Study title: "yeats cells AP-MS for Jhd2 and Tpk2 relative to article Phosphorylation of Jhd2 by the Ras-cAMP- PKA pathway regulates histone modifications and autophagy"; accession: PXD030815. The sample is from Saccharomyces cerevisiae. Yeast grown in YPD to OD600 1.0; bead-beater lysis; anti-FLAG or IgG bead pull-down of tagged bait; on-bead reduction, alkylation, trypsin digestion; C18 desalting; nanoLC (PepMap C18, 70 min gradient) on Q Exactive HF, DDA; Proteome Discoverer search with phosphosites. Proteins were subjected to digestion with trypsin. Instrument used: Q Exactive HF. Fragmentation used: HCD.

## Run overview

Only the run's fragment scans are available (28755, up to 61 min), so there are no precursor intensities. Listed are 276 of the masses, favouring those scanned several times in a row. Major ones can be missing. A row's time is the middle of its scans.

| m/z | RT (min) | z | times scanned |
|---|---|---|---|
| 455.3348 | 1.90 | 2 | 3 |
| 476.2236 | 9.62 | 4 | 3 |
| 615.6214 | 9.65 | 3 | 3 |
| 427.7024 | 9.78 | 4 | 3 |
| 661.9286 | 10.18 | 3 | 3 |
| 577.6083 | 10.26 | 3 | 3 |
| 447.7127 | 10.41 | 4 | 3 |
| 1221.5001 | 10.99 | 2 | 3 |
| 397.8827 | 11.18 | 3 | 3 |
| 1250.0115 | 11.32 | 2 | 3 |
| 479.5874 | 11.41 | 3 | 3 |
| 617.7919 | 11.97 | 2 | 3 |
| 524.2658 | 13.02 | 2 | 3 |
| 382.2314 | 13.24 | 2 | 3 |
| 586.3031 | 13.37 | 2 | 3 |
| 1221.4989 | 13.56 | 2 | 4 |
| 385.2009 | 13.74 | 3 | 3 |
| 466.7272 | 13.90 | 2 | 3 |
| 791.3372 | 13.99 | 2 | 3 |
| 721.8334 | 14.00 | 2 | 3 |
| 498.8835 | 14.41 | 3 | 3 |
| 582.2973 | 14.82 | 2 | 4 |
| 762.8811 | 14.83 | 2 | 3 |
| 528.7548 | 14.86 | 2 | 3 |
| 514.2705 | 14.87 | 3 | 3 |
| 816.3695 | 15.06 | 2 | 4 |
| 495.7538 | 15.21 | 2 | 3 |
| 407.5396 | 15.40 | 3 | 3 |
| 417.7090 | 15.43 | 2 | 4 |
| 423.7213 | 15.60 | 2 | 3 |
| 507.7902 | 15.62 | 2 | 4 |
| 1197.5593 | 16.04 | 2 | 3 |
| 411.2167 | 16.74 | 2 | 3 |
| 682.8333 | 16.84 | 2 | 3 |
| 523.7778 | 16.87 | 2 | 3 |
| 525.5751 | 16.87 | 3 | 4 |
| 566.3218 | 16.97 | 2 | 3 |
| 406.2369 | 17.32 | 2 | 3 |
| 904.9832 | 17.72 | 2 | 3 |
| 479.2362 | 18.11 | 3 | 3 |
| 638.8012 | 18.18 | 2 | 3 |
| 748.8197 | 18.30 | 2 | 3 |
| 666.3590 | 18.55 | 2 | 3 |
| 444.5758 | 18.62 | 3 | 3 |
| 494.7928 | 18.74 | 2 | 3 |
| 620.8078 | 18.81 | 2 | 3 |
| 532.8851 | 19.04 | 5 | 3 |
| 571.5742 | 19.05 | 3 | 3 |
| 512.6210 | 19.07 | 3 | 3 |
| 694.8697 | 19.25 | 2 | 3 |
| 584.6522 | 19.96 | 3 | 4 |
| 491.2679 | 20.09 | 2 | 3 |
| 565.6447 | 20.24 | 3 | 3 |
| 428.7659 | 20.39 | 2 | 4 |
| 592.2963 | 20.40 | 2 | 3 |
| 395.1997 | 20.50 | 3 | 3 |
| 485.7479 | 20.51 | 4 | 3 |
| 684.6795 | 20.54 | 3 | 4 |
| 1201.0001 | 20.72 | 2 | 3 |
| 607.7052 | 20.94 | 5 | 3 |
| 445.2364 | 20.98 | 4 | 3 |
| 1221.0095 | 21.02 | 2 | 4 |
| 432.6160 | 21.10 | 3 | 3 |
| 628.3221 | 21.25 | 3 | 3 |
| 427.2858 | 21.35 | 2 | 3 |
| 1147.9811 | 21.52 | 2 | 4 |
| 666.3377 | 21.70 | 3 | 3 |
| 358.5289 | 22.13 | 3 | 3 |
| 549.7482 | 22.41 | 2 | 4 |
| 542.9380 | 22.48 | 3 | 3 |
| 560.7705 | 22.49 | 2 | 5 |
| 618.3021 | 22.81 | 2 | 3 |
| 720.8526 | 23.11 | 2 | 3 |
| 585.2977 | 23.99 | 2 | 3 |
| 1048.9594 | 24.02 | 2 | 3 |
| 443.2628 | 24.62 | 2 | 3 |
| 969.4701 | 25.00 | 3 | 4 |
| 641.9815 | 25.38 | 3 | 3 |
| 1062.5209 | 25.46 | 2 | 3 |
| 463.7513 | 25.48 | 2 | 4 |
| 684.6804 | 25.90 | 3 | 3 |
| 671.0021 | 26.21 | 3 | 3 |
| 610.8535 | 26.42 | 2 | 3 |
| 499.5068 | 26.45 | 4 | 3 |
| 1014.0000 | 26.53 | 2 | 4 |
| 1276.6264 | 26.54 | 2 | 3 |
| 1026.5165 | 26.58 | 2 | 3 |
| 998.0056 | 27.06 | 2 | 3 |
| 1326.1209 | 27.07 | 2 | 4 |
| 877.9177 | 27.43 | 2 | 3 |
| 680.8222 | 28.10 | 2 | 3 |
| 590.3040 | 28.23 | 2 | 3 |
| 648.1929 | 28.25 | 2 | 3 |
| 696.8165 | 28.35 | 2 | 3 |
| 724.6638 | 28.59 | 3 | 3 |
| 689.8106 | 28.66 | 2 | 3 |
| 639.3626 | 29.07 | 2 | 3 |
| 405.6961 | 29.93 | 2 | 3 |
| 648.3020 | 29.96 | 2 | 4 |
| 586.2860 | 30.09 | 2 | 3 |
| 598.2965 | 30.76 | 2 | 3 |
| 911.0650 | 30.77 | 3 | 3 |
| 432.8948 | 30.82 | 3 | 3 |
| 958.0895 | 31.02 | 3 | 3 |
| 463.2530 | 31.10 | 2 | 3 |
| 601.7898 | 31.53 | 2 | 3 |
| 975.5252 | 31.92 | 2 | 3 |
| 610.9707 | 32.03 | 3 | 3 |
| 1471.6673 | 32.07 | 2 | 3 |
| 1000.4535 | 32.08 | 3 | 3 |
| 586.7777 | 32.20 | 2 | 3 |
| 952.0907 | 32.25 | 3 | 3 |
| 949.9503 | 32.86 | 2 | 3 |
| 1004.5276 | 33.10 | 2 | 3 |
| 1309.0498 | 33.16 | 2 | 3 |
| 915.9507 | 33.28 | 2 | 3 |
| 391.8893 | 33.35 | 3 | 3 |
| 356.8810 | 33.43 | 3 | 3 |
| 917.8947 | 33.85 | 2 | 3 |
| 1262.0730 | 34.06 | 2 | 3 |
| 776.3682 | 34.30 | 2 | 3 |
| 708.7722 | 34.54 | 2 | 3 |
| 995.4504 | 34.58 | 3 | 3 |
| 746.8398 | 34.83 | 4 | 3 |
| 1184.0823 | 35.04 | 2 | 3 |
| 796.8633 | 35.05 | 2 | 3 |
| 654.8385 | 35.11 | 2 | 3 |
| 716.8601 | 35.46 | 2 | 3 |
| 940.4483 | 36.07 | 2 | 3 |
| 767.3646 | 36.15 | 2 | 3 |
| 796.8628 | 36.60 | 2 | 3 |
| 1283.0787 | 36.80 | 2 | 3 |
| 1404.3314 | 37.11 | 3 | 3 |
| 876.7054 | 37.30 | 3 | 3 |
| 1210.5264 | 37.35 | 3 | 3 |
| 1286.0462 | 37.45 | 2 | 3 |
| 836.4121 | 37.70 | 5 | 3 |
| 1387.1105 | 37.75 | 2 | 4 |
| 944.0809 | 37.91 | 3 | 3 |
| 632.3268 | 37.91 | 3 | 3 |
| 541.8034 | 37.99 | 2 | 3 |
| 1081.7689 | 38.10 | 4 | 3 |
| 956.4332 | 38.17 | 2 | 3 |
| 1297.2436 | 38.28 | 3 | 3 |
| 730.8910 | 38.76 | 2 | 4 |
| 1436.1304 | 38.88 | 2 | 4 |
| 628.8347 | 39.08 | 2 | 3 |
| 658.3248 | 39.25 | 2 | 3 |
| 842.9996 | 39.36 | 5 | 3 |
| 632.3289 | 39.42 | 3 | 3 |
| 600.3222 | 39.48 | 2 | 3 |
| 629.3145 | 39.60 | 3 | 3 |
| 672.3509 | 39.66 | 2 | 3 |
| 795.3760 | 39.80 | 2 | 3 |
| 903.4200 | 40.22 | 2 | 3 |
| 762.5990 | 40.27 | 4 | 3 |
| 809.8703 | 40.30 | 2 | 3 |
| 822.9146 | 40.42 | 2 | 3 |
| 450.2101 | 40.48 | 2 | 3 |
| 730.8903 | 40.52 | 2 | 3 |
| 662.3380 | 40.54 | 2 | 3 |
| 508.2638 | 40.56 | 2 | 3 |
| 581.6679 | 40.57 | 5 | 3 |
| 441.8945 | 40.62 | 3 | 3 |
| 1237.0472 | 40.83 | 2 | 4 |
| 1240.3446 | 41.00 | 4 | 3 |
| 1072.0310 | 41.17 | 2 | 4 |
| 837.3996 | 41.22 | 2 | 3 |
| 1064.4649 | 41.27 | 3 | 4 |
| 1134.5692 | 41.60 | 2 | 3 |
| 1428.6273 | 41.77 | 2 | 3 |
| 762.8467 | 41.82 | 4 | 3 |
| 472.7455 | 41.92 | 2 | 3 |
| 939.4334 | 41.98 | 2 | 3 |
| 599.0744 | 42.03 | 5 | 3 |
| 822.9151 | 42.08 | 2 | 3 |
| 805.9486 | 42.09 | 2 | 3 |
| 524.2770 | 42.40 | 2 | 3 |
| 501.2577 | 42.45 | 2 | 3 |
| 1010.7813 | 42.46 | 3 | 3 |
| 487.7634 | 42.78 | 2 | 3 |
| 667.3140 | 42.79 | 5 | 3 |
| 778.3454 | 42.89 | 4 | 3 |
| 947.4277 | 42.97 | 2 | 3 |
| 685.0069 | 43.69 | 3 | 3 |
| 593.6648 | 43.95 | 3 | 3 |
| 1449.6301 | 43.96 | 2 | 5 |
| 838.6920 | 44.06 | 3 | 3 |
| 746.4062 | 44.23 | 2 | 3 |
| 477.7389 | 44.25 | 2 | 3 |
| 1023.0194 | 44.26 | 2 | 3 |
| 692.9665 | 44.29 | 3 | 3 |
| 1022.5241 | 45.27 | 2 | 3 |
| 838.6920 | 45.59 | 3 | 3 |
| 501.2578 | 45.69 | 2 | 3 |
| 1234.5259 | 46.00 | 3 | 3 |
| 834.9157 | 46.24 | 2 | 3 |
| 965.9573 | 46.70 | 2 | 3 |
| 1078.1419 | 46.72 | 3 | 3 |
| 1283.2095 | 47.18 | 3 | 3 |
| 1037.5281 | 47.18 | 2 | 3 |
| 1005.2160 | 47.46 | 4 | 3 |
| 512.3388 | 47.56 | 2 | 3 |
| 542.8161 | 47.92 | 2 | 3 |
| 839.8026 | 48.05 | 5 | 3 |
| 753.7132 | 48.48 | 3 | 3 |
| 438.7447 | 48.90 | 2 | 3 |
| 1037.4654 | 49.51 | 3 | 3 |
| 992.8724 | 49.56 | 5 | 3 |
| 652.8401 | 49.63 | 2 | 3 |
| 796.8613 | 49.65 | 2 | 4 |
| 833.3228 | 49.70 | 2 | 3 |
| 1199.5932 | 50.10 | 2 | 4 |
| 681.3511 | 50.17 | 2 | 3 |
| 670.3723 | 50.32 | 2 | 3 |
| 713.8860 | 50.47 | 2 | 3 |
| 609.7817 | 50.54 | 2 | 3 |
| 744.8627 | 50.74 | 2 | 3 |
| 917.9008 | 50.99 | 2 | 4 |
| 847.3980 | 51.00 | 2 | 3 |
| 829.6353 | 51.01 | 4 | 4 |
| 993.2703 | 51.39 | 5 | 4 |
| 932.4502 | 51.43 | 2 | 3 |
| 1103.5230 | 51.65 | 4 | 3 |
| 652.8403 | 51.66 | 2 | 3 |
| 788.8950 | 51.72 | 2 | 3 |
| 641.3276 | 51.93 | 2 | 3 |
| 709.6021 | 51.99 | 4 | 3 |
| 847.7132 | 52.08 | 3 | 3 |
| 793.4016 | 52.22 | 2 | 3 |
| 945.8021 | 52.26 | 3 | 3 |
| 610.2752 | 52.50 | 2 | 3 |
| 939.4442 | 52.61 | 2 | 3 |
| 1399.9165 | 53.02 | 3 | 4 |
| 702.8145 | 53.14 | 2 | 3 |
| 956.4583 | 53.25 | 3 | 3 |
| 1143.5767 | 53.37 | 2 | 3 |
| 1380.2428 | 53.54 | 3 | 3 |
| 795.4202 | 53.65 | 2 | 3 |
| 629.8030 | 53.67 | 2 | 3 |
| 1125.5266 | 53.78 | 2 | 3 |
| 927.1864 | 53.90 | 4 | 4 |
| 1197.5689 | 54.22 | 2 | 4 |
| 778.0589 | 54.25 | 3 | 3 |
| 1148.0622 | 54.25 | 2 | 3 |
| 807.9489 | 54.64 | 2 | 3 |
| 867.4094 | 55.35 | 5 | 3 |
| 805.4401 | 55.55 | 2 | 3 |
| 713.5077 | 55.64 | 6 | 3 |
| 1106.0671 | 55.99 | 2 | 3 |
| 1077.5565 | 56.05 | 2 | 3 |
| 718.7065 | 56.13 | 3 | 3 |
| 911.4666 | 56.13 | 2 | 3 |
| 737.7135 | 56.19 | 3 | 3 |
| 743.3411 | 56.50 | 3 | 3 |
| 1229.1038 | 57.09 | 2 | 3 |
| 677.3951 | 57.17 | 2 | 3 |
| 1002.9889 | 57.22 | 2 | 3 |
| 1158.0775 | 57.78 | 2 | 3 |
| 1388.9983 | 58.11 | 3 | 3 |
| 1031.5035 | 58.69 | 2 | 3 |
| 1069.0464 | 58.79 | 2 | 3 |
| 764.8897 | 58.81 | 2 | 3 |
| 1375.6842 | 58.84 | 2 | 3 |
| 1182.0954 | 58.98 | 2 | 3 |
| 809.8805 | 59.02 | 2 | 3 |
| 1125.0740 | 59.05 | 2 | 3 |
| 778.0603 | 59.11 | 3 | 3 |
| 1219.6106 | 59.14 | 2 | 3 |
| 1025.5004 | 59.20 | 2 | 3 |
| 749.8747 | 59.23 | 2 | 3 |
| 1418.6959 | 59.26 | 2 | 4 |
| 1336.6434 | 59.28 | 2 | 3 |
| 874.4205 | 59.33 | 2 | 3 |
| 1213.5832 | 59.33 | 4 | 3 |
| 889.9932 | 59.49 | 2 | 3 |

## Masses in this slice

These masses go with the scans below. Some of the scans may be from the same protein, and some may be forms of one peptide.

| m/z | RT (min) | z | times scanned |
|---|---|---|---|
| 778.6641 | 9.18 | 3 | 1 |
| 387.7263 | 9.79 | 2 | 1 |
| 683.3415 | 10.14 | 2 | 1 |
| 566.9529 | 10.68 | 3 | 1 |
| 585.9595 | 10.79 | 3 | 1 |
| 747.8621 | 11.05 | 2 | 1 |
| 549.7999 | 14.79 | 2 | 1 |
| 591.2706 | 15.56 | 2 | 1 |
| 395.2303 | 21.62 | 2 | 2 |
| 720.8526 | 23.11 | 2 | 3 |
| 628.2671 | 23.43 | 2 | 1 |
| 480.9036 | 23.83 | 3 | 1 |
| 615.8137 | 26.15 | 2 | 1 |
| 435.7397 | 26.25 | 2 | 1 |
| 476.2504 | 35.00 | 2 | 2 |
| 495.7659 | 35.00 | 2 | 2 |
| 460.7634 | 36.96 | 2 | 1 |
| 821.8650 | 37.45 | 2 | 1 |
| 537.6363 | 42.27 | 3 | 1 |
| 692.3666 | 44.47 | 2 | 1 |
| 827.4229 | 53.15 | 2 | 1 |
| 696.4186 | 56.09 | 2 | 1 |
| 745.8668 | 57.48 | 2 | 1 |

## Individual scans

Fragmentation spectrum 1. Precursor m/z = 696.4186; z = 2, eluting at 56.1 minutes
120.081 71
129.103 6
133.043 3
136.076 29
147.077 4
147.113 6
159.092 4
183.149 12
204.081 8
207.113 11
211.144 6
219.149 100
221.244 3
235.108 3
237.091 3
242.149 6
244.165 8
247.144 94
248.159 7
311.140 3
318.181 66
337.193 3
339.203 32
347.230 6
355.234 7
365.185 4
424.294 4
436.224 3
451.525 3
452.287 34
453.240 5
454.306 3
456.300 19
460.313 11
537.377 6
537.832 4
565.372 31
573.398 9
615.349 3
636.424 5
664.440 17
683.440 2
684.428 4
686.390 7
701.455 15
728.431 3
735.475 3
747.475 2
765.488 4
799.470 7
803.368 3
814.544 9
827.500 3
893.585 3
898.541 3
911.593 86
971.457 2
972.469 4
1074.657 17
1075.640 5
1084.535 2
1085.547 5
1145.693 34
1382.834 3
Fragment assignments: 219.149 [a2] | 247.144 [b2] | 911.593 [y8] | 120.081 [imm. F] | 318.181 [b3] | 1145.693 [y10] | 452.287 [int PIQL] | 339.203 [int PIQ] | 565.372 [int PIQLL] | 136.076 [imm. Y] | 456.300 [y8²⁺] | 1074.657 [y9] | 664.440 [int PIQLLV] | 701.455 [y6] | 183.149 [int PI-CO] | 460.313 [y4] | 207.113 [int AY-CO] | 814.544 [y7] | 573.398 [y5] | 355.234 [int IQL] | 248.159 [y2] | 242.149 [int IQ] | 211.144 [int PI] | 147.113 [y1] | 129.103 [y1-H2O] | 347.230 [y3] | 684.428 [y6-NH3] | 537.832 [y9²⁺] | 893.585 [y8-H2O] | 235.108 [int AY] | 454.306 [int QLLV] | 683.440 [y6-H2O]
Hits:
1. FVAYPIQLLVTK: confident
Protein: ATP-dependent molecular chaperone HSC82 (HSC82, P15108)

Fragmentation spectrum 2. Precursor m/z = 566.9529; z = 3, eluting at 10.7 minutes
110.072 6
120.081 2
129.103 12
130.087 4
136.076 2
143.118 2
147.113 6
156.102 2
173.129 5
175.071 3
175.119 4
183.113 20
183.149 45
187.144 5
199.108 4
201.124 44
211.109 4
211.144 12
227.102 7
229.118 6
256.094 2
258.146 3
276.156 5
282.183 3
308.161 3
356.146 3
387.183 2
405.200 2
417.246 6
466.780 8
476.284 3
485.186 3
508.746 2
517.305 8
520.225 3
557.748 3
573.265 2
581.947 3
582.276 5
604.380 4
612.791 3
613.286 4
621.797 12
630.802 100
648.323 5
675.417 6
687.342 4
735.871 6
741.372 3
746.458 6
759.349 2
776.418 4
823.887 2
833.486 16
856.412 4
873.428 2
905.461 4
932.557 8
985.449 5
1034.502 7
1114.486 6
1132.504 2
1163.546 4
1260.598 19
Fragment assignments: 630.802 [y10²⁺] | 183.149 [int PI-CO] | 201.124 [a2] | 1260.598 [y10] | 211.144 [int PI] | 129.103 [y1-H2O] | 621.797 [y10-H2O²⁺] | 1034.502 [y8] | 227.102 [int PE] | 229.118 [b2] | 735.871 [y12²⁺] | 147.113 [y1] | 582.276 [y9²⁺] | 276.156 [y2] | 648.323 [y5] | 687.342 [y11²⁺] | 211.109 [b2-H2O] | 776.418 [y6] | 199.108 [int PE-CO] | 1163.546 [y9] | 130.087 [y1-NH3] | 905.461 [y7] | 613.286 [int PEEEK] | 258.146 [y2-H2O] | 356.146 [int PEE] | 520.225 [y4] | 485.186 [int PEEE] | 308.161 [b3-H2O] | 405.200 [y3] | 573.265 [y9-H2O²⁺] | 508.746 [y8-H2O²⁺]
Hits:
1. EVPIPEEEKKDEEK: confident
Protein: ATP-dependent molecular chaperone HSC82 (HSC82, P15108) (or a close relative)

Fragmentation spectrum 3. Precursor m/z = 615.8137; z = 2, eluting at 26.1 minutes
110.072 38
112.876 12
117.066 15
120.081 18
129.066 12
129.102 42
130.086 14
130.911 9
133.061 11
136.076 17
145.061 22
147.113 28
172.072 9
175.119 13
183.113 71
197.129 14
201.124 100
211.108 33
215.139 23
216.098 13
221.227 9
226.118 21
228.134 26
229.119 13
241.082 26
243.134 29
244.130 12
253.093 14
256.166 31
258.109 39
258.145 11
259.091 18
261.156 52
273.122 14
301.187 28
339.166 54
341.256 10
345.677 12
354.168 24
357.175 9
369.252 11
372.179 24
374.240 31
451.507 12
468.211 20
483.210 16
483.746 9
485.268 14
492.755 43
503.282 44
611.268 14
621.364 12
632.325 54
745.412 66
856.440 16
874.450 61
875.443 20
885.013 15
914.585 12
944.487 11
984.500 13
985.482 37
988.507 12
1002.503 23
Fragment assignments: 201.124 [a2] | 745.412 [y6] | 874.450 [y7] | 632.325 [y5] | 339.166 [b3-H2O] | 261.156 [y2] | 503.282 [y4] | 492.755 [y8-H2O²⁺] | 129.102 [y1-H2O] | 258.109 [int QE] | 985.482 [y8-NH3] | 211.108 [b2-H2O] | 374.240 [y3] | 243.134 [int EL] | 147.113 [y1] | 241.082 [int EE-H2O] | 228.134 [int VQ] | 354.168 [int ELE-H2O] | 372.179 [int ELE] | 1002.503 [y8] | 215.139 [int EL-CO] | 468.211 [b4-H2O] | 259.091 [int EE] | 856.440 [y7-H2O] | 485.268 [y4-H2O] | 130.086 [y1-NH3] | 229.119 [b2] | 984.500 [y8-H2O] | 244.130 [y2-NH3] | 357.175 [b3]
Hits:
1. EVQELEELNK: tentative
2. EVQEIEELNK: tentative
Protein: ATP-dependent molecular chaperone HSC82 (HSC82, P15108) (or a close relative)

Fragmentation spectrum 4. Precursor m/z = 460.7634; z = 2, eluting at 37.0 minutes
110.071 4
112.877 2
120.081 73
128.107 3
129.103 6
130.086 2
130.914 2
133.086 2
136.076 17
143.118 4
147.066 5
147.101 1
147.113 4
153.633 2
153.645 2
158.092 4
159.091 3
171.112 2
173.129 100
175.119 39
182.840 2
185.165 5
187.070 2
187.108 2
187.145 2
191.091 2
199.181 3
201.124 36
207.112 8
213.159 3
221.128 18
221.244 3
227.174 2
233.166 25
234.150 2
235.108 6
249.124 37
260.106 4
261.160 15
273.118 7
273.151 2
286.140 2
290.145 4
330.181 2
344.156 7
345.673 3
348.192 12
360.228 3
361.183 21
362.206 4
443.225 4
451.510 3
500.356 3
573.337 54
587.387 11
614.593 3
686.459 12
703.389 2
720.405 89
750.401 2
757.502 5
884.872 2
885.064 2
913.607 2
Fragment assignments: 173.129 [a2] | 720.405 [y6] | 120.081 [imm. F] | 573.337 [y5] | 175.119 [y1] | 201.124 [b2] | 233.166 [int LF-CO] | 361.183 [y3] | 261.160 [int LF] | 348.192 [b3] | 273.118 [y2-NH3] | 344.156 [y3-NH3] | 185.165 [int LV-CO] | 443.225 [y4-NH3] | 158.092 [y1-NH3] | 290.145 [y2] | 143.118 [int VA-CO] | 360.228 [int FLV] | 213.159 [int LV] | 330.181 [b3-H2O] | 286.140 [int VAD] | 171.112 [int VA] | 187.070 [int AD]
Hits:
1. SLFLVADR: confident
Protein: ATP-dependent molecular chaperone HSC82 (HSC82, P15108) (or a close relative)

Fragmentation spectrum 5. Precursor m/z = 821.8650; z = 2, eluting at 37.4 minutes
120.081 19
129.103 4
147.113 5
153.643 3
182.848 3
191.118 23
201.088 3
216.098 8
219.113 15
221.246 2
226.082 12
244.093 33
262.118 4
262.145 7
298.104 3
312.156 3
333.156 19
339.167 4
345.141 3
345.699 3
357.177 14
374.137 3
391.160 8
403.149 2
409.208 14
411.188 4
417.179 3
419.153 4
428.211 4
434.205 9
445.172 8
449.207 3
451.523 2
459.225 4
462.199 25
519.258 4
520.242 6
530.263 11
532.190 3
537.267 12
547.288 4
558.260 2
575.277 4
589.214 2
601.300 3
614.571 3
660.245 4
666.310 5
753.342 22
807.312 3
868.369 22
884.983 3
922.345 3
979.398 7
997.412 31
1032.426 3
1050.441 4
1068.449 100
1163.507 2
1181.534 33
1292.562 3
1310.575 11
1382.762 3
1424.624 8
Fragment assignments: 1068.449 [y9] | 1181.534 [y10] | 244.093 [int NE] | 997.412 [y8] | 462.199 [b4] | 191.118 [a2] | 753.342 [y6] | 868.369 [y7] | 120.081 [imm. F] | 333.156 [b3] | 219.113 [b2] | 409.208 [y3] | 357.177 [int NEI] | 537.267 [y4] | 226.082 [int NE-H2O] | 1310.575 [y11] | 434.205 [a4] | 1424.624 [y12] | 216.098 [int NE-CO] | 391.160 [int FNE] | 445.172 [b4-NH3] | 979.398 [y8-H2O] | 520.242 [y4-NH3] | 666.310 [y5] | 147.113 [y1] | 339.167 [int NEI-H2O] | 428.211 [int NEIA] | 1050.441 [y9-H2O] | 129.103 [y1-H2O] | 262.118 [int FN] | 519.258 [y4-H2O] | 1292.562 [y11-H2O] | 201.088 [int AE] | 345.141 [int SEQ] | 403.149 [int AEDS] | 558.260 [b5-NH3]
Hits:
1. AFNEIAEDSEQFDK: confident
Protein: ATP-dependent molecular chaperone HSC82 (HSC82, P15108)

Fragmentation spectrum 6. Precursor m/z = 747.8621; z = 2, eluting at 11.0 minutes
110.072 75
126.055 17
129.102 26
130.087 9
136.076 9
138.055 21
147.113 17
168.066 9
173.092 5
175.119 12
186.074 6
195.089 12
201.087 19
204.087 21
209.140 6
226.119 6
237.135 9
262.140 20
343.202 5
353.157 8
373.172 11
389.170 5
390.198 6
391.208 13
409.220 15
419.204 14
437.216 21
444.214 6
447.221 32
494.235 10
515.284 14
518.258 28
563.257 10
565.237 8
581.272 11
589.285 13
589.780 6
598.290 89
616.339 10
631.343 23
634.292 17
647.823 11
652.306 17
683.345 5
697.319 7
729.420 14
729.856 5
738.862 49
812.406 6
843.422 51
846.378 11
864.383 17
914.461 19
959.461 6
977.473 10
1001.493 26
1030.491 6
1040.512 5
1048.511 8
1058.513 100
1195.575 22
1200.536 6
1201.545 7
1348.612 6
Fragment assignments: 1058.513 [y11] | 598.290 [y12²⁺] | 110.072 [imm. H] | 843.422 [y8] | 738.862 [parent-H2O²⁺] | 447.221 [y4] | 518.258 [y5] | 1001.493 [y10] | 129.102 [y1-H2O] | 631.343 [y6] | 1195.575 [y12] | 437.216 [b4] | 262.140 [y2] | 201.087 [b2] | 914.461 [y9] | 864.383 [b9] | 147.113 [y1] | 652.306 [b7] | 634.292 [b7-H2O] | 409.220 [a4] | 419.204 [b4-H2O] | 589.285 [y12-H2O²⁺] | 195.089 [int HG] | 647.823 [y13²⁺] | 846.378 [b9-H2O] | 373.172 [y3-NH3] | 581.272 [b6] | 977.473 [b10] | 494.235 [b5] | 563.257 [b6-H2O] | 130.087 [y1-NH3] | 237.135 [int VH] | 353.157 [int HGSA] | 1048.511 [b11] | 589.780 [y12-NH3²⁺] | 209.140 [int VH-CO] | 959.461 [b10-H2O] | 390.198 [y3] | 1030.491 [b11-H2O] | 1348.612 [b14] | 1040.512 [y11-H2O] | 173.092 [a2] | 683.345 [y14²⁺]
Hits:
1. EAVHGSAPDIAGQDK: confident
Protein: Isocitrate dehydrogenase [NAD] subunit 2, mitochondrial (IDH2, P28241)

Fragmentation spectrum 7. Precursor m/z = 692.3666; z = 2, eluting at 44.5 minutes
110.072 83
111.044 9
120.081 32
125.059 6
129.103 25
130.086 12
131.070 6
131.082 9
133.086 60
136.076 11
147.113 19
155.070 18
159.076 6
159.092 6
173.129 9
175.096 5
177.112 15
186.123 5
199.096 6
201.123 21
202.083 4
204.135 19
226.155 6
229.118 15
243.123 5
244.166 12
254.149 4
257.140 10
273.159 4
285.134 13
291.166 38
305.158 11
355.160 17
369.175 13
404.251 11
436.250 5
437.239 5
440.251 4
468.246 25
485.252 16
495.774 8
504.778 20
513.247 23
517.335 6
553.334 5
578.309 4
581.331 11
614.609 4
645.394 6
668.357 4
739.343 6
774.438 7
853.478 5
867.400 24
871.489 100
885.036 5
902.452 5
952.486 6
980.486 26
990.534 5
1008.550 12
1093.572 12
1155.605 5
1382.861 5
Fragment assignments: 871.489 [y8] | 110.072 [imm. H] | 291.166 [y3] | 120.081 [imm. F] | 980.486 [b8] | 129.103 [y1-H2O] | 468.246 [int PEQL] | 867.400 [b7] | 513.247 [b4] | 201.123 [a2] | 504.778 [y9²⁺] | 204.135 [y2] | 147.113 [y1] | 355.160 [int PEQ] | 485.252 [a4] | 229.118 [b2] | 285.134 [int FH] | 1093.572 [b9] | 130.086 [y1-NH3] | 1008.550 [y9] | 404.251 [y4] | 581.331 [int PEQLI] | 257.140 [int FH-CO] | 495.774 [y9-H2O²⁺] | 774.438 [y7] | 952.486 [a8] | 739.343 [b6] | 645.394 [y6] | 517.335 [y5] | 990.534 [y9-H2O] | 436.250 [y8²⁺] | 186.123 [y2-H2O] | 853.478 [y8-H2O] | 578.309 [y10²⁺] | 273.159 [y3-H2O]
Hits:
1. DLFHPEQLISGK: confident
Protein: Tubulin alpha-1 chain (TUB1, P09733)

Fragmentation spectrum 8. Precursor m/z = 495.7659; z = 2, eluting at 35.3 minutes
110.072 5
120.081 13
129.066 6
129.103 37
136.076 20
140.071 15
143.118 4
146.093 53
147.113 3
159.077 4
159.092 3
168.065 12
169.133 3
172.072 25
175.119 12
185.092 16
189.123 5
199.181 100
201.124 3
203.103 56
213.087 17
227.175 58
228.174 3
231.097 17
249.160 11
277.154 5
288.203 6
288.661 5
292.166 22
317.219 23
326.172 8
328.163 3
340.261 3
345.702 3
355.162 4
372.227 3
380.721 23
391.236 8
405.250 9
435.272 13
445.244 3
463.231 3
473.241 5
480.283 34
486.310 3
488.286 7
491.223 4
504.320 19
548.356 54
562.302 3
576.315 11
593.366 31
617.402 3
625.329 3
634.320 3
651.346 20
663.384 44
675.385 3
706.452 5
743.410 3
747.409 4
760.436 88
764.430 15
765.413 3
Fragment assignments: 760.436 [y6] | 203.103 [a2] | 548.356 [y4] | 663.384 [y5] | 380.721 [y6²⁺] | 231.097 [b2] | 213.087 [b2-H2O] | 435.272 [y3] | 120.081 [imm. F] | 175.119 [y1] | 326.172 [int PDL] | 288.203 [y2] | 473.241 [int PDLF] | 743.410 [y6-NH3] | 445.244 [y7²⁺]
Hits:
1. TEPDLFIR: confident
Protein: ATP-dependent molecular chaperone HSC82 (HSC82, P15108) (or a close relative)

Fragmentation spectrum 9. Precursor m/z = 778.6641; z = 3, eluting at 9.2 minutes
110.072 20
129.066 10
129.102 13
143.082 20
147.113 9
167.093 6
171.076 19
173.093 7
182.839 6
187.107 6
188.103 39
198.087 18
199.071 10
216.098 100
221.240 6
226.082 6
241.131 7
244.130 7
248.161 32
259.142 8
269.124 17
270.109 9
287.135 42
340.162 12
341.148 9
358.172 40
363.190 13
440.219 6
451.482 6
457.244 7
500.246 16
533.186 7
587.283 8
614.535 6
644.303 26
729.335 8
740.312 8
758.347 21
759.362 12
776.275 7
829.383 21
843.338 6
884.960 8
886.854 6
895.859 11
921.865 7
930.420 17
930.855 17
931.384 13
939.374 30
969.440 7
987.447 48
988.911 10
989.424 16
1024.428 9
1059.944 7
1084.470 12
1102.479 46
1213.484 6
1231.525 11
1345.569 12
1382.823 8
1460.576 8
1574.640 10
Fragment assignments: 216.098 [b2] | 987.447 [y10] | 1102.479 [y11] | 287.135 [b3] | 358.172 [b4] | 188.103 [a2] | 248.161 [y2] | 939.374 [y18²⁺] | 644.303 [y6] | 758.347 [y7] | 829.383 [y8] | 110.072 [imm. H] | 143.082 [int AA] | 198.087 [b2-H2O] | 930.855 [y18-NH3²⁺] | 269.124 [b3-H2O] | 930.420 [y9] | 500.246 [y4] | 989.424 [b10] | 129.102 [y1-H2O] | 363.190 [y3] | 340.162 [b4-H2O] | 1345.569 [y13] | 1084.470 [y11-H2O] | 895.859 [y17²⁺] | 1231.525 [y12] | 199.071 [b2-NH3] | 988.911 [y19²⁺] | 1574.640 [y15] | 147.113 [y1] | 341.148 [b4-NH3] | 1024.428 [y20²⁺] | 270.109 [b3-NH3] | 587.283 [y5] | 259.142 [a3] | 1460.576 [y14] | 969.440 [y10-H2O] | 173.093 [y3-H2O²⁺] | 1059.944 [y21²⁺] | 244.130 [int TAA] | 457.244 [b5] | 440.219 [b5-NH3] | 886.854 [y17-H2O²⁺] | 843.338 [y16-H2O²⁺] | 187.107 [int VS]
Hits:
1. NTAAVSSENDNEN[Deamidated]GTANGSHDTK: confident
Protein: Zinc-regulated transporter 1 (ZRT1, P32804)

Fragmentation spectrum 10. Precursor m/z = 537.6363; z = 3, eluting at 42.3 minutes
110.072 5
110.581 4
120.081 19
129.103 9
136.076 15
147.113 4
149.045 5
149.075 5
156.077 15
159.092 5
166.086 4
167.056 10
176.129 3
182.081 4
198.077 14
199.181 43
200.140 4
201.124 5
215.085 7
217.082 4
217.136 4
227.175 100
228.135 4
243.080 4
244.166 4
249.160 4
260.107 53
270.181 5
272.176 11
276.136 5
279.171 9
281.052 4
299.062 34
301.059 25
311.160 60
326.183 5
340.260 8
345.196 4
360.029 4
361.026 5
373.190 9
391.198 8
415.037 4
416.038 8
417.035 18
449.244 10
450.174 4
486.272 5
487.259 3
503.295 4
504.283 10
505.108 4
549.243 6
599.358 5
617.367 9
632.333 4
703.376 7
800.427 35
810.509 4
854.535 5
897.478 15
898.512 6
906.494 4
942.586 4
Fragment assignments: 800.427 [y7] | 897.478 [y8] | 136.076 [imm. Y] | 504.283 [b4] | 449.244 [y8²⁺] | 373.190 [b3-H2O] | 617.367 [b5] | 391.198 [b3] | 703.376 [y6] | 599.358 [b5-H2O] | 486.272 [b4-H2O] | 228.135 [b2] | 632.333 [y5] | 200.140 [a2] | 503.295 [y4] | 487.259 [b4-NH3]
Hits:
1. QVYILPPPAEQLSR: confident

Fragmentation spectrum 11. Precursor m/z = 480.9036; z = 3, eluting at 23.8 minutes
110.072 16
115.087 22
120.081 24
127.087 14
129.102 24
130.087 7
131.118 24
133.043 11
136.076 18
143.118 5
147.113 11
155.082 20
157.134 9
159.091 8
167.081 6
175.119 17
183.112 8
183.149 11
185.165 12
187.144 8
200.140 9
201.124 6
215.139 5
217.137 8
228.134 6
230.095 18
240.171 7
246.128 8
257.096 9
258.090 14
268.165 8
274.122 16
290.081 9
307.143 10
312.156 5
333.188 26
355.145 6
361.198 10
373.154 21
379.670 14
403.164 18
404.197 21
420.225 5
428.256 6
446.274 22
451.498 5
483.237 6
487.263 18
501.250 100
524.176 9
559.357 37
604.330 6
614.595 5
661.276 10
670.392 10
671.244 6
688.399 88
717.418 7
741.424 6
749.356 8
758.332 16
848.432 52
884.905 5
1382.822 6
Fragment assignments: 501.250 [y4] | 129.102 [y1-H2O] | 404.197 [y3] | 155.082 [b2] | 758.332 [y6] | 379.670 [y6²⁺] | 127.087 [a2] | 133.043 [imm. C(cam)] | 147.113 [y1] | 307.143 [y2] | 661.276 [y5] | 268.165 [b3] | 130.087 [y1-NH3] | 240.171 [a3] | 483.237 [y4-H2O] | 355.145 [int PC[Carbamidomethyl]P]
Hits:
1. GPISTINPC[Carbamidomethyl]PPC[Carbamidomethyl]K: confident

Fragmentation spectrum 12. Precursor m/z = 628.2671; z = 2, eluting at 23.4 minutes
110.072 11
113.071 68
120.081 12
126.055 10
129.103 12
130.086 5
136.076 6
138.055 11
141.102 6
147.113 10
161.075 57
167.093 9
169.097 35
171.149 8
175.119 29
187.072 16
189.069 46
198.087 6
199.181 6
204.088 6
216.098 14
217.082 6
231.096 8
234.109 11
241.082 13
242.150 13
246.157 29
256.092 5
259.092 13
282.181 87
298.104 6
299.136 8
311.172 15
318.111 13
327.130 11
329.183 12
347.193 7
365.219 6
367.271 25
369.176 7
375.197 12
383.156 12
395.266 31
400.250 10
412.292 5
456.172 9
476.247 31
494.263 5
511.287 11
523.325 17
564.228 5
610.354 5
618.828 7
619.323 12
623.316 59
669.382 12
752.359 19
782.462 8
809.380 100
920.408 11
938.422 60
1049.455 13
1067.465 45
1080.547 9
Fragment assignments: 809.380 [y7] | 938.422 [y8] | 623.316 [y5] | 161.075 [a2] | 189.069 [b2] | 1067.465 [y9] | 476.247 [y4] | 175.119 [y1] | 246.157 [y2] | 752.359 [y6] | 187.072 [int EG] | 1049.455 [y9-H2O] | 259.092 [int EE] | 241.082 [int EE-H2O] | 318.111 [b3] | 120.081 [imm. F] | 375.197 [y3] | 920.408 [y8-H2O] | 231.096 [int TE]
Hits:
1. GMEEGEFTEAR: confident
Protein: Tubulin alpha-1 chain (TUB1, P09733) (or a close relative)

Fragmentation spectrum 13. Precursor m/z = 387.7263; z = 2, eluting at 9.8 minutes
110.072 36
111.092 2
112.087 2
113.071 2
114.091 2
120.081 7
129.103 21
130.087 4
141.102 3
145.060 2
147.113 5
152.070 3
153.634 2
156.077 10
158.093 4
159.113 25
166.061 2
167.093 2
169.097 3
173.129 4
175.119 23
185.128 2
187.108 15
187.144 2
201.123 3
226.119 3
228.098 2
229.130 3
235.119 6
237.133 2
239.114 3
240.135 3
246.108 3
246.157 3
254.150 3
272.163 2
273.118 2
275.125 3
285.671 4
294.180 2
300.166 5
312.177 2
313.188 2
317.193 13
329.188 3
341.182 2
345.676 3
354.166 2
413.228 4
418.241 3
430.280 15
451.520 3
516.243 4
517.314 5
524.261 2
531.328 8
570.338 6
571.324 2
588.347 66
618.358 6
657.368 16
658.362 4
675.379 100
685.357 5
Fragment assignments: 675.379 [y7] | 588.347 [y6] | 159.113 [a2] | 175.119 [y1] | 657.368 [y7-H2O] | 187.108 [b2] | 430.280 [y4] | 317.193 [y3] | 531.328 [y5] | 570.338 [y6-H2O] | 300.166 [y3-NH3] | 158.093 [y1-NH3] | 285.671 [y6-H2O²⁺] | 246.108 [int SGT] | 254.150 [int GTL-H2O] | 226.119 [b3-H2O] | 246.157 [y2] | 329.188 [y7-H2O²⁺] | 169.097 [b2-H2O] | 229.130 [y2-NH3] | 228.098 [int SGT-H2O] | 185.128 [int LA] | 112.087 [imm. R-NH3] | 571.324 [y6-NH3] | 145.060 [int SG] | 272.163 [int GTL]
Hits:
1. VSGTLAAR: confident
Protein: Acetolactate synthase small subunit, mitochondrial (ILV6, P25605)

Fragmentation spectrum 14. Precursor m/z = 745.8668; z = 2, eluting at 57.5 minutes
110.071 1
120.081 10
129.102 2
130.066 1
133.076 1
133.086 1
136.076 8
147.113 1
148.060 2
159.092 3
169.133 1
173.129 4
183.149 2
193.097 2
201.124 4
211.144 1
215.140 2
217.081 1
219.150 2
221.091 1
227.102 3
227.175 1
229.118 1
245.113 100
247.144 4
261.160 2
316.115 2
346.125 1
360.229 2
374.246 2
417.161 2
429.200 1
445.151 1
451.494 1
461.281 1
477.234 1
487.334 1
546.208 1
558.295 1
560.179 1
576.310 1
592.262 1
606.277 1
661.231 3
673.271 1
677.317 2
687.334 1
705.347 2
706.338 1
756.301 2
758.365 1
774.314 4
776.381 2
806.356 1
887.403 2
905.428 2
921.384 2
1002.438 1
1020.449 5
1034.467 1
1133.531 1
Fragment assignments: 245.113 [y2] | 120.081 [imm. F] | 1020.449 [b9] | 247.144 [b2] | 201.124 [int DL-CO] | 227.102 [y2-H2O] | 776.381 [b7] | 148.060 [y1] | 316.115 [int DEA] | 219.150 [a2] | 705.347 [b6] | 183.149 [int IP-CO] | 261.160 [int FI] | 417.161 [int TDEA] | 360.229 [b3] | 905.428 [b8] | 215.140 [int IT] | 229.118 [int DL] | 576.310 [b5] | 227.175 [int LI] | 217.081 [int TD] | 461.281 [b4] | 687.334 [b6-H2O] | 346.125 [int TDE] | 1133.531 [b10] | 1002.438 [b9-H2O] | 211.144 [int IP] | 558.295 [b5-H2O] | 429.200 [int AEDL] | 758.365 [b7-H2O] | 477.234 [int FITD]
Hits:
1. VFITDEAEDLIPE: confident
Protein: ATP-dependent molecular chaperone HSC82 (HSC82, P15108) (or a close relative)

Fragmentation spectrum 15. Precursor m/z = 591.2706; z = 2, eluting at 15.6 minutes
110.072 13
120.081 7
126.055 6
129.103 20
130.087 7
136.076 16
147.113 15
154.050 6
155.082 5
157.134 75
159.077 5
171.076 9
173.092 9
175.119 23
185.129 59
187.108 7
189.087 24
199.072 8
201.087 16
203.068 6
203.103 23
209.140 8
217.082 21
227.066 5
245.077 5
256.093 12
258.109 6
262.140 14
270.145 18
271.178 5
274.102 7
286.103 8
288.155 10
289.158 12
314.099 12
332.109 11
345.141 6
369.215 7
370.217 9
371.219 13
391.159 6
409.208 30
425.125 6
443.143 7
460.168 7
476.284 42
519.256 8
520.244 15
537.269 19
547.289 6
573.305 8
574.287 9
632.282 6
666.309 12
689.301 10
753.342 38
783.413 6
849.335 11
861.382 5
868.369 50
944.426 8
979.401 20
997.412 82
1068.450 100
Against scan 5, the neutral mass is about 461.19 Da lighter. The peaks in common include scan 5's y1, y3, y4, y5, y6, y7, y8 and y9.
Fragment assignments: 1068.450 [y9] | 997.412 [y8] | 157.134 [a2] | 185.129 [b2] | 868.369 [y7] | 753.342 [y6] | 409.208 [y3] | 189.087 [int SE-CO] | 217.082 [int SE] | 979.401 [y8-H2O] | 129.103 [y1-H2O] | 537.269 [y4] | 201.087 [int AE] | 147.113 [y1] | 520.244 [y4-NH3] | 262.140 [y2] | 314.099 [int EDS-H2O] | 666.309 [y5] | 332.109 [int EDS] | 173.092 [int AE-CO] | 199.072 [int SE-H2O] | 519.256 [y4-H2O] | 460.168 [int DSEQ] | 120.081 [imm. F] | 130.087 [y1-NH3] | 203.068 [int DS] | 345.141 [int SEQ] | 258.109 [int EQ] | 391.159 [int QFD] | 245.077 [int ED] | 227.066 [int ED-H2O]
Hits:
1. IAEDSEQFDK: confident
Protein: ATP-dependent molecular chaperone HSC82 (HSC82, P15108)

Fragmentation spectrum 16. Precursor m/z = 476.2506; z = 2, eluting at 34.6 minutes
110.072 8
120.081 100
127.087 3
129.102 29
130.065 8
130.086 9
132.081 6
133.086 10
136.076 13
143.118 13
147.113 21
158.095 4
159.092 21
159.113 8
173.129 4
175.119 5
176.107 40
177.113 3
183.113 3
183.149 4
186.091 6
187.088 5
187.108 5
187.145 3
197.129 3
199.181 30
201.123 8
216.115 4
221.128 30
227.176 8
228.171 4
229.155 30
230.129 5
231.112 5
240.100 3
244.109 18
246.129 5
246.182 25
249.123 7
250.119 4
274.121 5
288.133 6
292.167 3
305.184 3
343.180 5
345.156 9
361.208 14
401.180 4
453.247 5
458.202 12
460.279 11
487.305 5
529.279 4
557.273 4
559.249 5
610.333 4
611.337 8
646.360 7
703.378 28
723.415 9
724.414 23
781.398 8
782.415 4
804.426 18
Fragment assignments: 120.081 [imm. F] | 221.128 [a2] | 229.155 [y2-NH3] | 129.102 [y1-H2O] | 703.378 [y6] | 246.182 [y2] | 147.113 [y1] | 159.092 [imm. W] | 244.109 [int GW] | 804.426 [y7] | 361.208 [y3] | 458.202 [int GWVD] | 460.279 [y4] | 130.086 [y1-NH3] | 345.156 [int TGW] | 646.360 [y5] | 249.123 [b2] | 288.133 [b3-H2O] | 343.180 [int GWV] | 231.112 [b2-H2O] | 401.180 [int WVD] | 228.171 [y2-H2O] | 216.115 [int GW-CO]
Hits:
1. FTGWVDVK: confident
Protein: Phosphoglycerate mutase 1 (GPM1, P00950)

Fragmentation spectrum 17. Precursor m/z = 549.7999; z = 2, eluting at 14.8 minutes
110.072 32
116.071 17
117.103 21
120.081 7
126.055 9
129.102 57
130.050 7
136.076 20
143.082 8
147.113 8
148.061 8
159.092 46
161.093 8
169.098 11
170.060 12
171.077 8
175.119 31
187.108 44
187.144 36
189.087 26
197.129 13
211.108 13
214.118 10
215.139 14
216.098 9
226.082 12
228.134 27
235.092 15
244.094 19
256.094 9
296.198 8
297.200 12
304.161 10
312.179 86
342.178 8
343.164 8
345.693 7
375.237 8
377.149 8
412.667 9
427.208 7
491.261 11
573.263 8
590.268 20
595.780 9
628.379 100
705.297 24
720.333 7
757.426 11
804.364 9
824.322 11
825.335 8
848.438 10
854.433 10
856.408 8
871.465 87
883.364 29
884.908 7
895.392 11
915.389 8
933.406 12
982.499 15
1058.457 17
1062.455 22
Fragment assignments: 628.379 [y6] | 871.465 [y8] | 175.119 [y1] | 228.134 [b2] | 982.499 [y9-NH3] | 211.108 [b2-NH3] | 491.261 [y9-H2O²⁺] | 757.426 [y7] | 854.433 [y8-NH3] | 342.178 [b3] | 375.237 [y3]
Hits:
1. VQNEPGVLSR: confident
Protein: Acetolactate synthase small subunit, mitochondrial (ILV6, P25605)

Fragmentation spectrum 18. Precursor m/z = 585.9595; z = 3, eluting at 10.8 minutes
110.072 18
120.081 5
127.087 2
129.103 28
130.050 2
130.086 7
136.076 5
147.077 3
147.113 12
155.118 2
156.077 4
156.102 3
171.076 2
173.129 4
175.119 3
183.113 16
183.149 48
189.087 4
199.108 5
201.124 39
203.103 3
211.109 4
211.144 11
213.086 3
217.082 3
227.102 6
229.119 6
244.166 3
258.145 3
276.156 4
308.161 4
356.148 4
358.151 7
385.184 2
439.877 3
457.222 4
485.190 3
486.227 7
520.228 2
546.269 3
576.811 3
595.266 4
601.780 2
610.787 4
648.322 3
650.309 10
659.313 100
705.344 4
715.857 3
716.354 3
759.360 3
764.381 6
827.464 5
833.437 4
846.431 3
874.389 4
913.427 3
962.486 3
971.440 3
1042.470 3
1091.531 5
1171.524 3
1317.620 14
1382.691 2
Fragment assignments: 659.313 [y10²⁺] | 183.149 [int PI-CO] | 201.124 [a2] | 129.103 [y1-H2O] | 1317.620 [y10] | 147.113 [y1] | 211.144 [int PI] | 650.309 [y10-H2O²⁺] | 130.086 [y1-NH3] | 227.102 [int PE] | 764.381 [y12²⁺] | 229.119 [b2] | 1091.531 [y8] | 199.108 [int PE-CO] | 610.787 [y9²⁺] | 211.109 [b2-H2O] | 356.148 [int PEE] | 276.156 [y2] | 833.437 [y6] | 705.344 [y5] | 308.161 [b3-H2O] | 546.269 [y8²⁺] | 716.354 [y11²⁺ isotope] | 203.103 [y3²⁺] | 485.190 [int PEEE] | 962.486 [y7] | 715.857 [y11²⁺] | 258.145 [y2-H2O] | 601.780 [y9-H2O²⁺] | 520.228 [y4]
Hits:
1. EVPIPEEEKK[Carbamidomethyl]DEEK: tentative
2. EVPIPEEEK[Carbamidomethyl]KDEEK: doubtful
Protein: ATP-dependent molecular chaperone HSC82 (HSC82, P15108) (or a close relative), if the peptide is right

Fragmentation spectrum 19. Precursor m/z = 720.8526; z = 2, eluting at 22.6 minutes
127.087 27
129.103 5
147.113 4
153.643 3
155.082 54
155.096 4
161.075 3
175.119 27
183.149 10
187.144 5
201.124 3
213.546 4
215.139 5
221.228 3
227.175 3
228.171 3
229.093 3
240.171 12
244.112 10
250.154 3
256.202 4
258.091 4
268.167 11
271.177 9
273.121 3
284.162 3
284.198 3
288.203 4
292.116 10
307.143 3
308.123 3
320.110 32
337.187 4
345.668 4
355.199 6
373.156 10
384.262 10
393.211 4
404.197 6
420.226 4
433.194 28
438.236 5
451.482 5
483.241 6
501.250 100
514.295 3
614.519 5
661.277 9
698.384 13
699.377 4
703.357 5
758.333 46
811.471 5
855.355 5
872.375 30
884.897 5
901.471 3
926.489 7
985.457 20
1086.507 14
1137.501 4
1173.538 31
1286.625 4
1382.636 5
The same neutral mass as scan 11, at another charge. The peaks in common include that scan's b2, b3, y1, y2, y3, y4, y5 and y6.
Fragment assignments: 501.250 [y4] | 155.082 [b2] | 758.333 [y6] | 1173.538 [y10] | 872.375 [y7] | 127.087 [a2] | 985.457 [y8] | 1086.507 [y9] | 240.171 [a3] | 268.167 [b3] | 661.277 [y5] | 483.241 [y4-H2O] | 404.197 [y3] | 355.199 [b4] | 855.355 [y7-NH3] | 438.236 [b5-H2O] | 187.144 [int TI-CO] | 129.103 [y1-H2O] | 215.139 [int TI] | 1286.625 [y11] | 147.113 [y1] | 337.187 [b4-H2O] | 258.091 [int PC[Carbamidomethyl]] | 307.143 [y2] | 201.124 [int IS] | 250.154 [b3-H2O]
Hits:
1. GPISTINPC[Carbamidomethyl]PPC[Carbamidomethyl]K: confident

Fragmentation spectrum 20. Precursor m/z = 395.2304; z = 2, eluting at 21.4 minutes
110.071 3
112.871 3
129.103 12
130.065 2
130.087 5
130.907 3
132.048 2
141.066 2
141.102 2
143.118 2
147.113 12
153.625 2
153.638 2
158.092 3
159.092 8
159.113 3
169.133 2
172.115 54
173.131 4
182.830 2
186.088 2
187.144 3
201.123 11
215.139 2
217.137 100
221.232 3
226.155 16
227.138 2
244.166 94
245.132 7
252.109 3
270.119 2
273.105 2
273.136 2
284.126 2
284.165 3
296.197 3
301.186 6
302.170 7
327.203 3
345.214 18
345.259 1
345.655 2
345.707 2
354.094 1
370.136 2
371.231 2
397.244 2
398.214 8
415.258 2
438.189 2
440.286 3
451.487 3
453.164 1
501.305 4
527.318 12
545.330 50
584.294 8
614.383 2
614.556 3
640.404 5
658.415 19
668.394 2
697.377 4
Fragment assignments: 217.137 [a2] | 244.166 [y2] | 545.330 [y5] | 658.415 [y6] | 345.214 [y3] | 226.155 [y2-H2O] | 147.113 [y1] | 527.318 [y5-H2O] | 129.103 [y1-H2O] | 201.123 [int IS] | 245.132 [b2] | 302.170 [int SLT] | 130.087 [y1-NH3] | 640.404 [y6-H2O] | 173.131 [int IS-CO] | 327.203 [y3-H2O] | 440.286 [y4-H2O] | 187.144 [int LT-CO] | 215.139 [int LT] | 227.138 [y2-NH3] | 415.258 [int ISLT]
Hits:
1. MISLTPK: confident

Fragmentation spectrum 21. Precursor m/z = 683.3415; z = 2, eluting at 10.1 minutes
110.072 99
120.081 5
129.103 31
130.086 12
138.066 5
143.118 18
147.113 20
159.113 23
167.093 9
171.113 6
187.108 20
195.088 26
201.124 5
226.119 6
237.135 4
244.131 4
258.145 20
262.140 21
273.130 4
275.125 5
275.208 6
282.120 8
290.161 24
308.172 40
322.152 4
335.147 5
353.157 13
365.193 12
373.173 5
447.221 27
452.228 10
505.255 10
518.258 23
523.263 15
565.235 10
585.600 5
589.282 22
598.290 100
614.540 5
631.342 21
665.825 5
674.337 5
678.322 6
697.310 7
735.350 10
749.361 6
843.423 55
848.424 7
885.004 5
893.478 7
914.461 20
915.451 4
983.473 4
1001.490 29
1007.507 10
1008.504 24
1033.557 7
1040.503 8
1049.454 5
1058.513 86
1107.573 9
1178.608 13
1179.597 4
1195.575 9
Compared with scan 6, the neutral mass is about 129.04 Da lighter. Shared peaks include that scan's y5, y6, y8, y9, y10, y11, y12 and y12²⁺. Moved by the same mass: scan 6's b4 to 308.172 (b3 here), b5 to 365.193 (b4 here), b6 to 452.228 (b5 here), b7 to 523.263 (b6 here), b9 to 735.350 (b8 here).
Fragment assignments: 598.290 [y12²⁺] | 110.072 [imm. H] | 1058.513 [y11] | 843.423 [y8] | 308.172 [b3] | 129.103 [y1-H2O] | 1001.490 [y10] | 447.221 [y4] | 195.088 [int HG] | 290.161 [b3-H2O] | 518.258 [y5] | 589.282 [y12-H2O²⁺] | 631.342 [y6] | 262.140 [y2] | 914.461 [y9] | 147.113 [y1] | 143.118 [a2] | 523.263 [b6] | 353.157 [int HGSA] | 130.086 [y1-NH3] | 365.193 [b4] | 505.255 [b6-H2O] | 735.350 [b8] | 452.228 [b5] | 1195.575 [y12] | 167.093 [int HG-CO] | 1040.503 [y11-H2O] | 282.120 [int HGS] | 848.424 [b9] | 171.113 [b2] | 674.337 [parent-H2O²⁺] | 373.173 [y3-NH3] | 983.473 [y10-H2O] | 244.131 [y2-H2O] | 237.135 [int VH]
Hits:
1. AVHGSAPDIAGQDK: confident
Protein: Isocitrate dehydrogenase [NAD] subunit 2, mitochondrial (IDH2, P28241)

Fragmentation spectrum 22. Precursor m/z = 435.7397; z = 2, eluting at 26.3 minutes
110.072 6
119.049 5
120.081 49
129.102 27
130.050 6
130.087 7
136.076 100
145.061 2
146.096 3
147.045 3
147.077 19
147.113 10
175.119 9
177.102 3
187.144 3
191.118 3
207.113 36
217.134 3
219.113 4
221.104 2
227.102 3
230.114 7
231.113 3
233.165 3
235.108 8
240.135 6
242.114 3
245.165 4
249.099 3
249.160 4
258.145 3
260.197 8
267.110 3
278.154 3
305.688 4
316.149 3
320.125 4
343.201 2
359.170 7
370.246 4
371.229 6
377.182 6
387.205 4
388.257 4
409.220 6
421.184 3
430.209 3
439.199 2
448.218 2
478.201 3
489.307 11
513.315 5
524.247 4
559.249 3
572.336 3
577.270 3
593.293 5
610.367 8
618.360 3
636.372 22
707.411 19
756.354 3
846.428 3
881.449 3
Fragment assignments: 136.076 [imm. Y] | 120.081 [imm. F] | 207.113 [a2] | 129.102 [y1-H2O] | 636.372 [y5] | 707.411 [y6] | 489.307 [y4] | 147.113 [y1] | 235.108 [b2] | 260.197 [y2] | 230.114 [int TQ] | 359.170 [int FTQ-H2O] | 130.087 [y1-NH3] | 377.182 [int FTQ] | 371.229 [y3-NH3] | 370.246 [y3-H2O] | 388.257 [y3] | 219.113 [int AF] | 618.360 [y5-H2O] | 191.118 [int AF-CO] | 448.218 [int AFTQ] | 343.201 [int TQL]
Hits:
1. YAFTQLK: confident
Protein: ATP-dependent molecular chaperone HSC82 (HSC82, P15108) (or a close relative)

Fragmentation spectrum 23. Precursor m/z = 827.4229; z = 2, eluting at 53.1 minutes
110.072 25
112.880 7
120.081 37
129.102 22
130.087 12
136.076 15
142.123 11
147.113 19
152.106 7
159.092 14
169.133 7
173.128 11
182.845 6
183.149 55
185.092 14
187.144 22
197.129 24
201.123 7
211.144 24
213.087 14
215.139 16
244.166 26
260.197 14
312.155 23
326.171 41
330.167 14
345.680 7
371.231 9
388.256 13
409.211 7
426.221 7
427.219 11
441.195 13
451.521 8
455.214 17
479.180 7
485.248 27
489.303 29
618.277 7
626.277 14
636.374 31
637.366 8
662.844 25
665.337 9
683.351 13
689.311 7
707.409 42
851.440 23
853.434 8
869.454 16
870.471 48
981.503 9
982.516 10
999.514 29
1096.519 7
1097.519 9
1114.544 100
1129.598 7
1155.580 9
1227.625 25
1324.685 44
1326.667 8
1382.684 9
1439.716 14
Relative to scan 22, this peptide measures about 783.37 Da heavier. Shared peaks include scan 22's y1, y2, y3, y4, y5 and y6.
Fragment assignments: 1114.544 [y9] | 183.149 [int PI-CO] | 870.471 [y7] | 1324.685 [y11] | 707.409 [y6] | 326.171 [int DPI] | 120.081 [imm. F] | 636.374 [y5] | 489.303 [y4] | 999.514 [y8] | 662.844 [y11²⁺] | 1227.625 [y10] | 197.129 [b2-H2O] | 211.144 [int PI] | 312.155 [b3-H2O] | 187.144 [a2] | 129.102 [y1-H2O] | 147.113 [y1] | 455.214 [int PIDE] | 215.139 [b2] | 136.076 [imm. Y] | 213.087 [int DP] | 1439.716 [y12] | 260.197 [y2] | 185.092 [int DP-CO] | 330.167 [b3] | 441.195 [int DPID] | 388.256 [y3] | 130.087 [y1-NH3] | 427.219 [b4] | 981.503 [y8-H2O] | 371.231 [y3-NH3] | 1097.519 [y9-NH3] | 479.180 [int DEYA] | 618.277 [int PIDEY] | 409.211 [b4-H2O] | 689.311 [int PIDEYA]
Hits:
1. LTDPIDEYAFTQLK: confident
Protein: ATP-dependent molecular chaperone HSC82 (HSC82, P15108) (or a close relative)

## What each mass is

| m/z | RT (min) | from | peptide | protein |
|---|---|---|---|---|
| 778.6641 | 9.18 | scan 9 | NTAAVSSENDNEN[Deamidated]GTANGSHDTK | ZRT1 |
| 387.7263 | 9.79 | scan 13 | VSGTLAAR | ILV6 |
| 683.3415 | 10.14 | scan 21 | AVHGSAPDIAGQDK | IDH2 |
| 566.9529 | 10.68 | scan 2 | EVPIPEEEKKDEEK | HSC82 (or a close relative) |
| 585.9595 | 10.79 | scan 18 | EVPIPEEEKK[Carbamidomethyl]DEEK (only a guess) | HSC82 (or a close relative), if the peptide is right |
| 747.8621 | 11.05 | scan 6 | EAVHGSAPDIAGQDK | IDH2 |
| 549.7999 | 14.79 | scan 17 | VQNEPGVLSR | ILV6 |
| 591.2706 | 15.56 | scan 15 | IAEDSEQFDK | HSC82 |
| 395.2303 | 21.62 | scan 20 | MISLTPK | - |
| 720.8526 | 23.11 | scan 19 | GPISTINPC[Carbamidomethyl]PPC[Carbamidomethyl]K | - |
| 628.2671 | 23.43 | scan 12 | GMEEGEFTEAR | TUB1 (or a close relative) |
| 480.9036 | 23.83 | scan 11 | GPISTINPC[Carbamidomethyl]PPC[Carbamidomethyl]K | - |
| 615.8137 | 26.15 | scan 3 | EVQELEELNK (I or L uncertain) | HSC82 (or a close relative) |
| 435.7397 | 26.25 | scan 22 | YAFTQLK | HSC82 (or a close relative) |
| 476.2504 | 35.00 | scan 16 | FTGWVDVK | GPM1 |
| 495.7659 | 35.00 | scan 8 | TEPDLFIR | HSC82 (or a close relative) |
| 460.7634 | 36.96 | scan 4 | SLFLVADR | HSC82 (or a close relative) |
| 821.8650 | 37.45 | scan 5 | AFNEIAEDSEQFDK | HSC82 |
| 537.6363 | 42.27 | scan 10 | QVYILPPPAEQLSR | - |
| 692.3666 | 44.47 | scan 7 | DLFHPEQLISGK | TUB1 |
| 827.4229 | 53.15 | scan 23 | LTDPIDEYAFTQLK | HSC82 (or a close relative) |
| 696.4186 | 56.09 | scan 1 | FVAYPIQLLVTK | HSC82 |
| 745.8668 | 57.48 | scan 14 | VFITDEAEDLIPE | HSC82 (or a close relative) |

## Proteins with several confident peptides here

- Scans 1, 2, 3, 4, 5, 8, 14, 15, 22 and 23: 10 peptides of ATP-dependent molecular chaperone HSC82 (HSC82, P15108). These scans cover residues 58-65, 126-133, 200-211, 216-229, 259-268, 344-356, 399-412 and 497-510 of its 705 residues. 7 of the peptides could also come from a close relative. Scan 18 may belong here too.
- Scans 6 and 21: 2 peptides of Isocitrate dehydrogenase [NAD] subunit 2, mitochondrial (IDH2, P28241). These scans cover residues 293-307 of its 369 residues.
- Scans 7 and 12: 2 peptides of Tubulin alpha-1 chain (TUB1, P09733). These scans cover residues 86-97 and 413-423 of its 447 residues. 1 of the peptides could also come from a close relative.
- Scans 13 and 17: 2 peptides of Acetolactate synthase small subunit, mitochondrial (ILV6, P25605). These scans cover residues 84-101 of its 309 residues.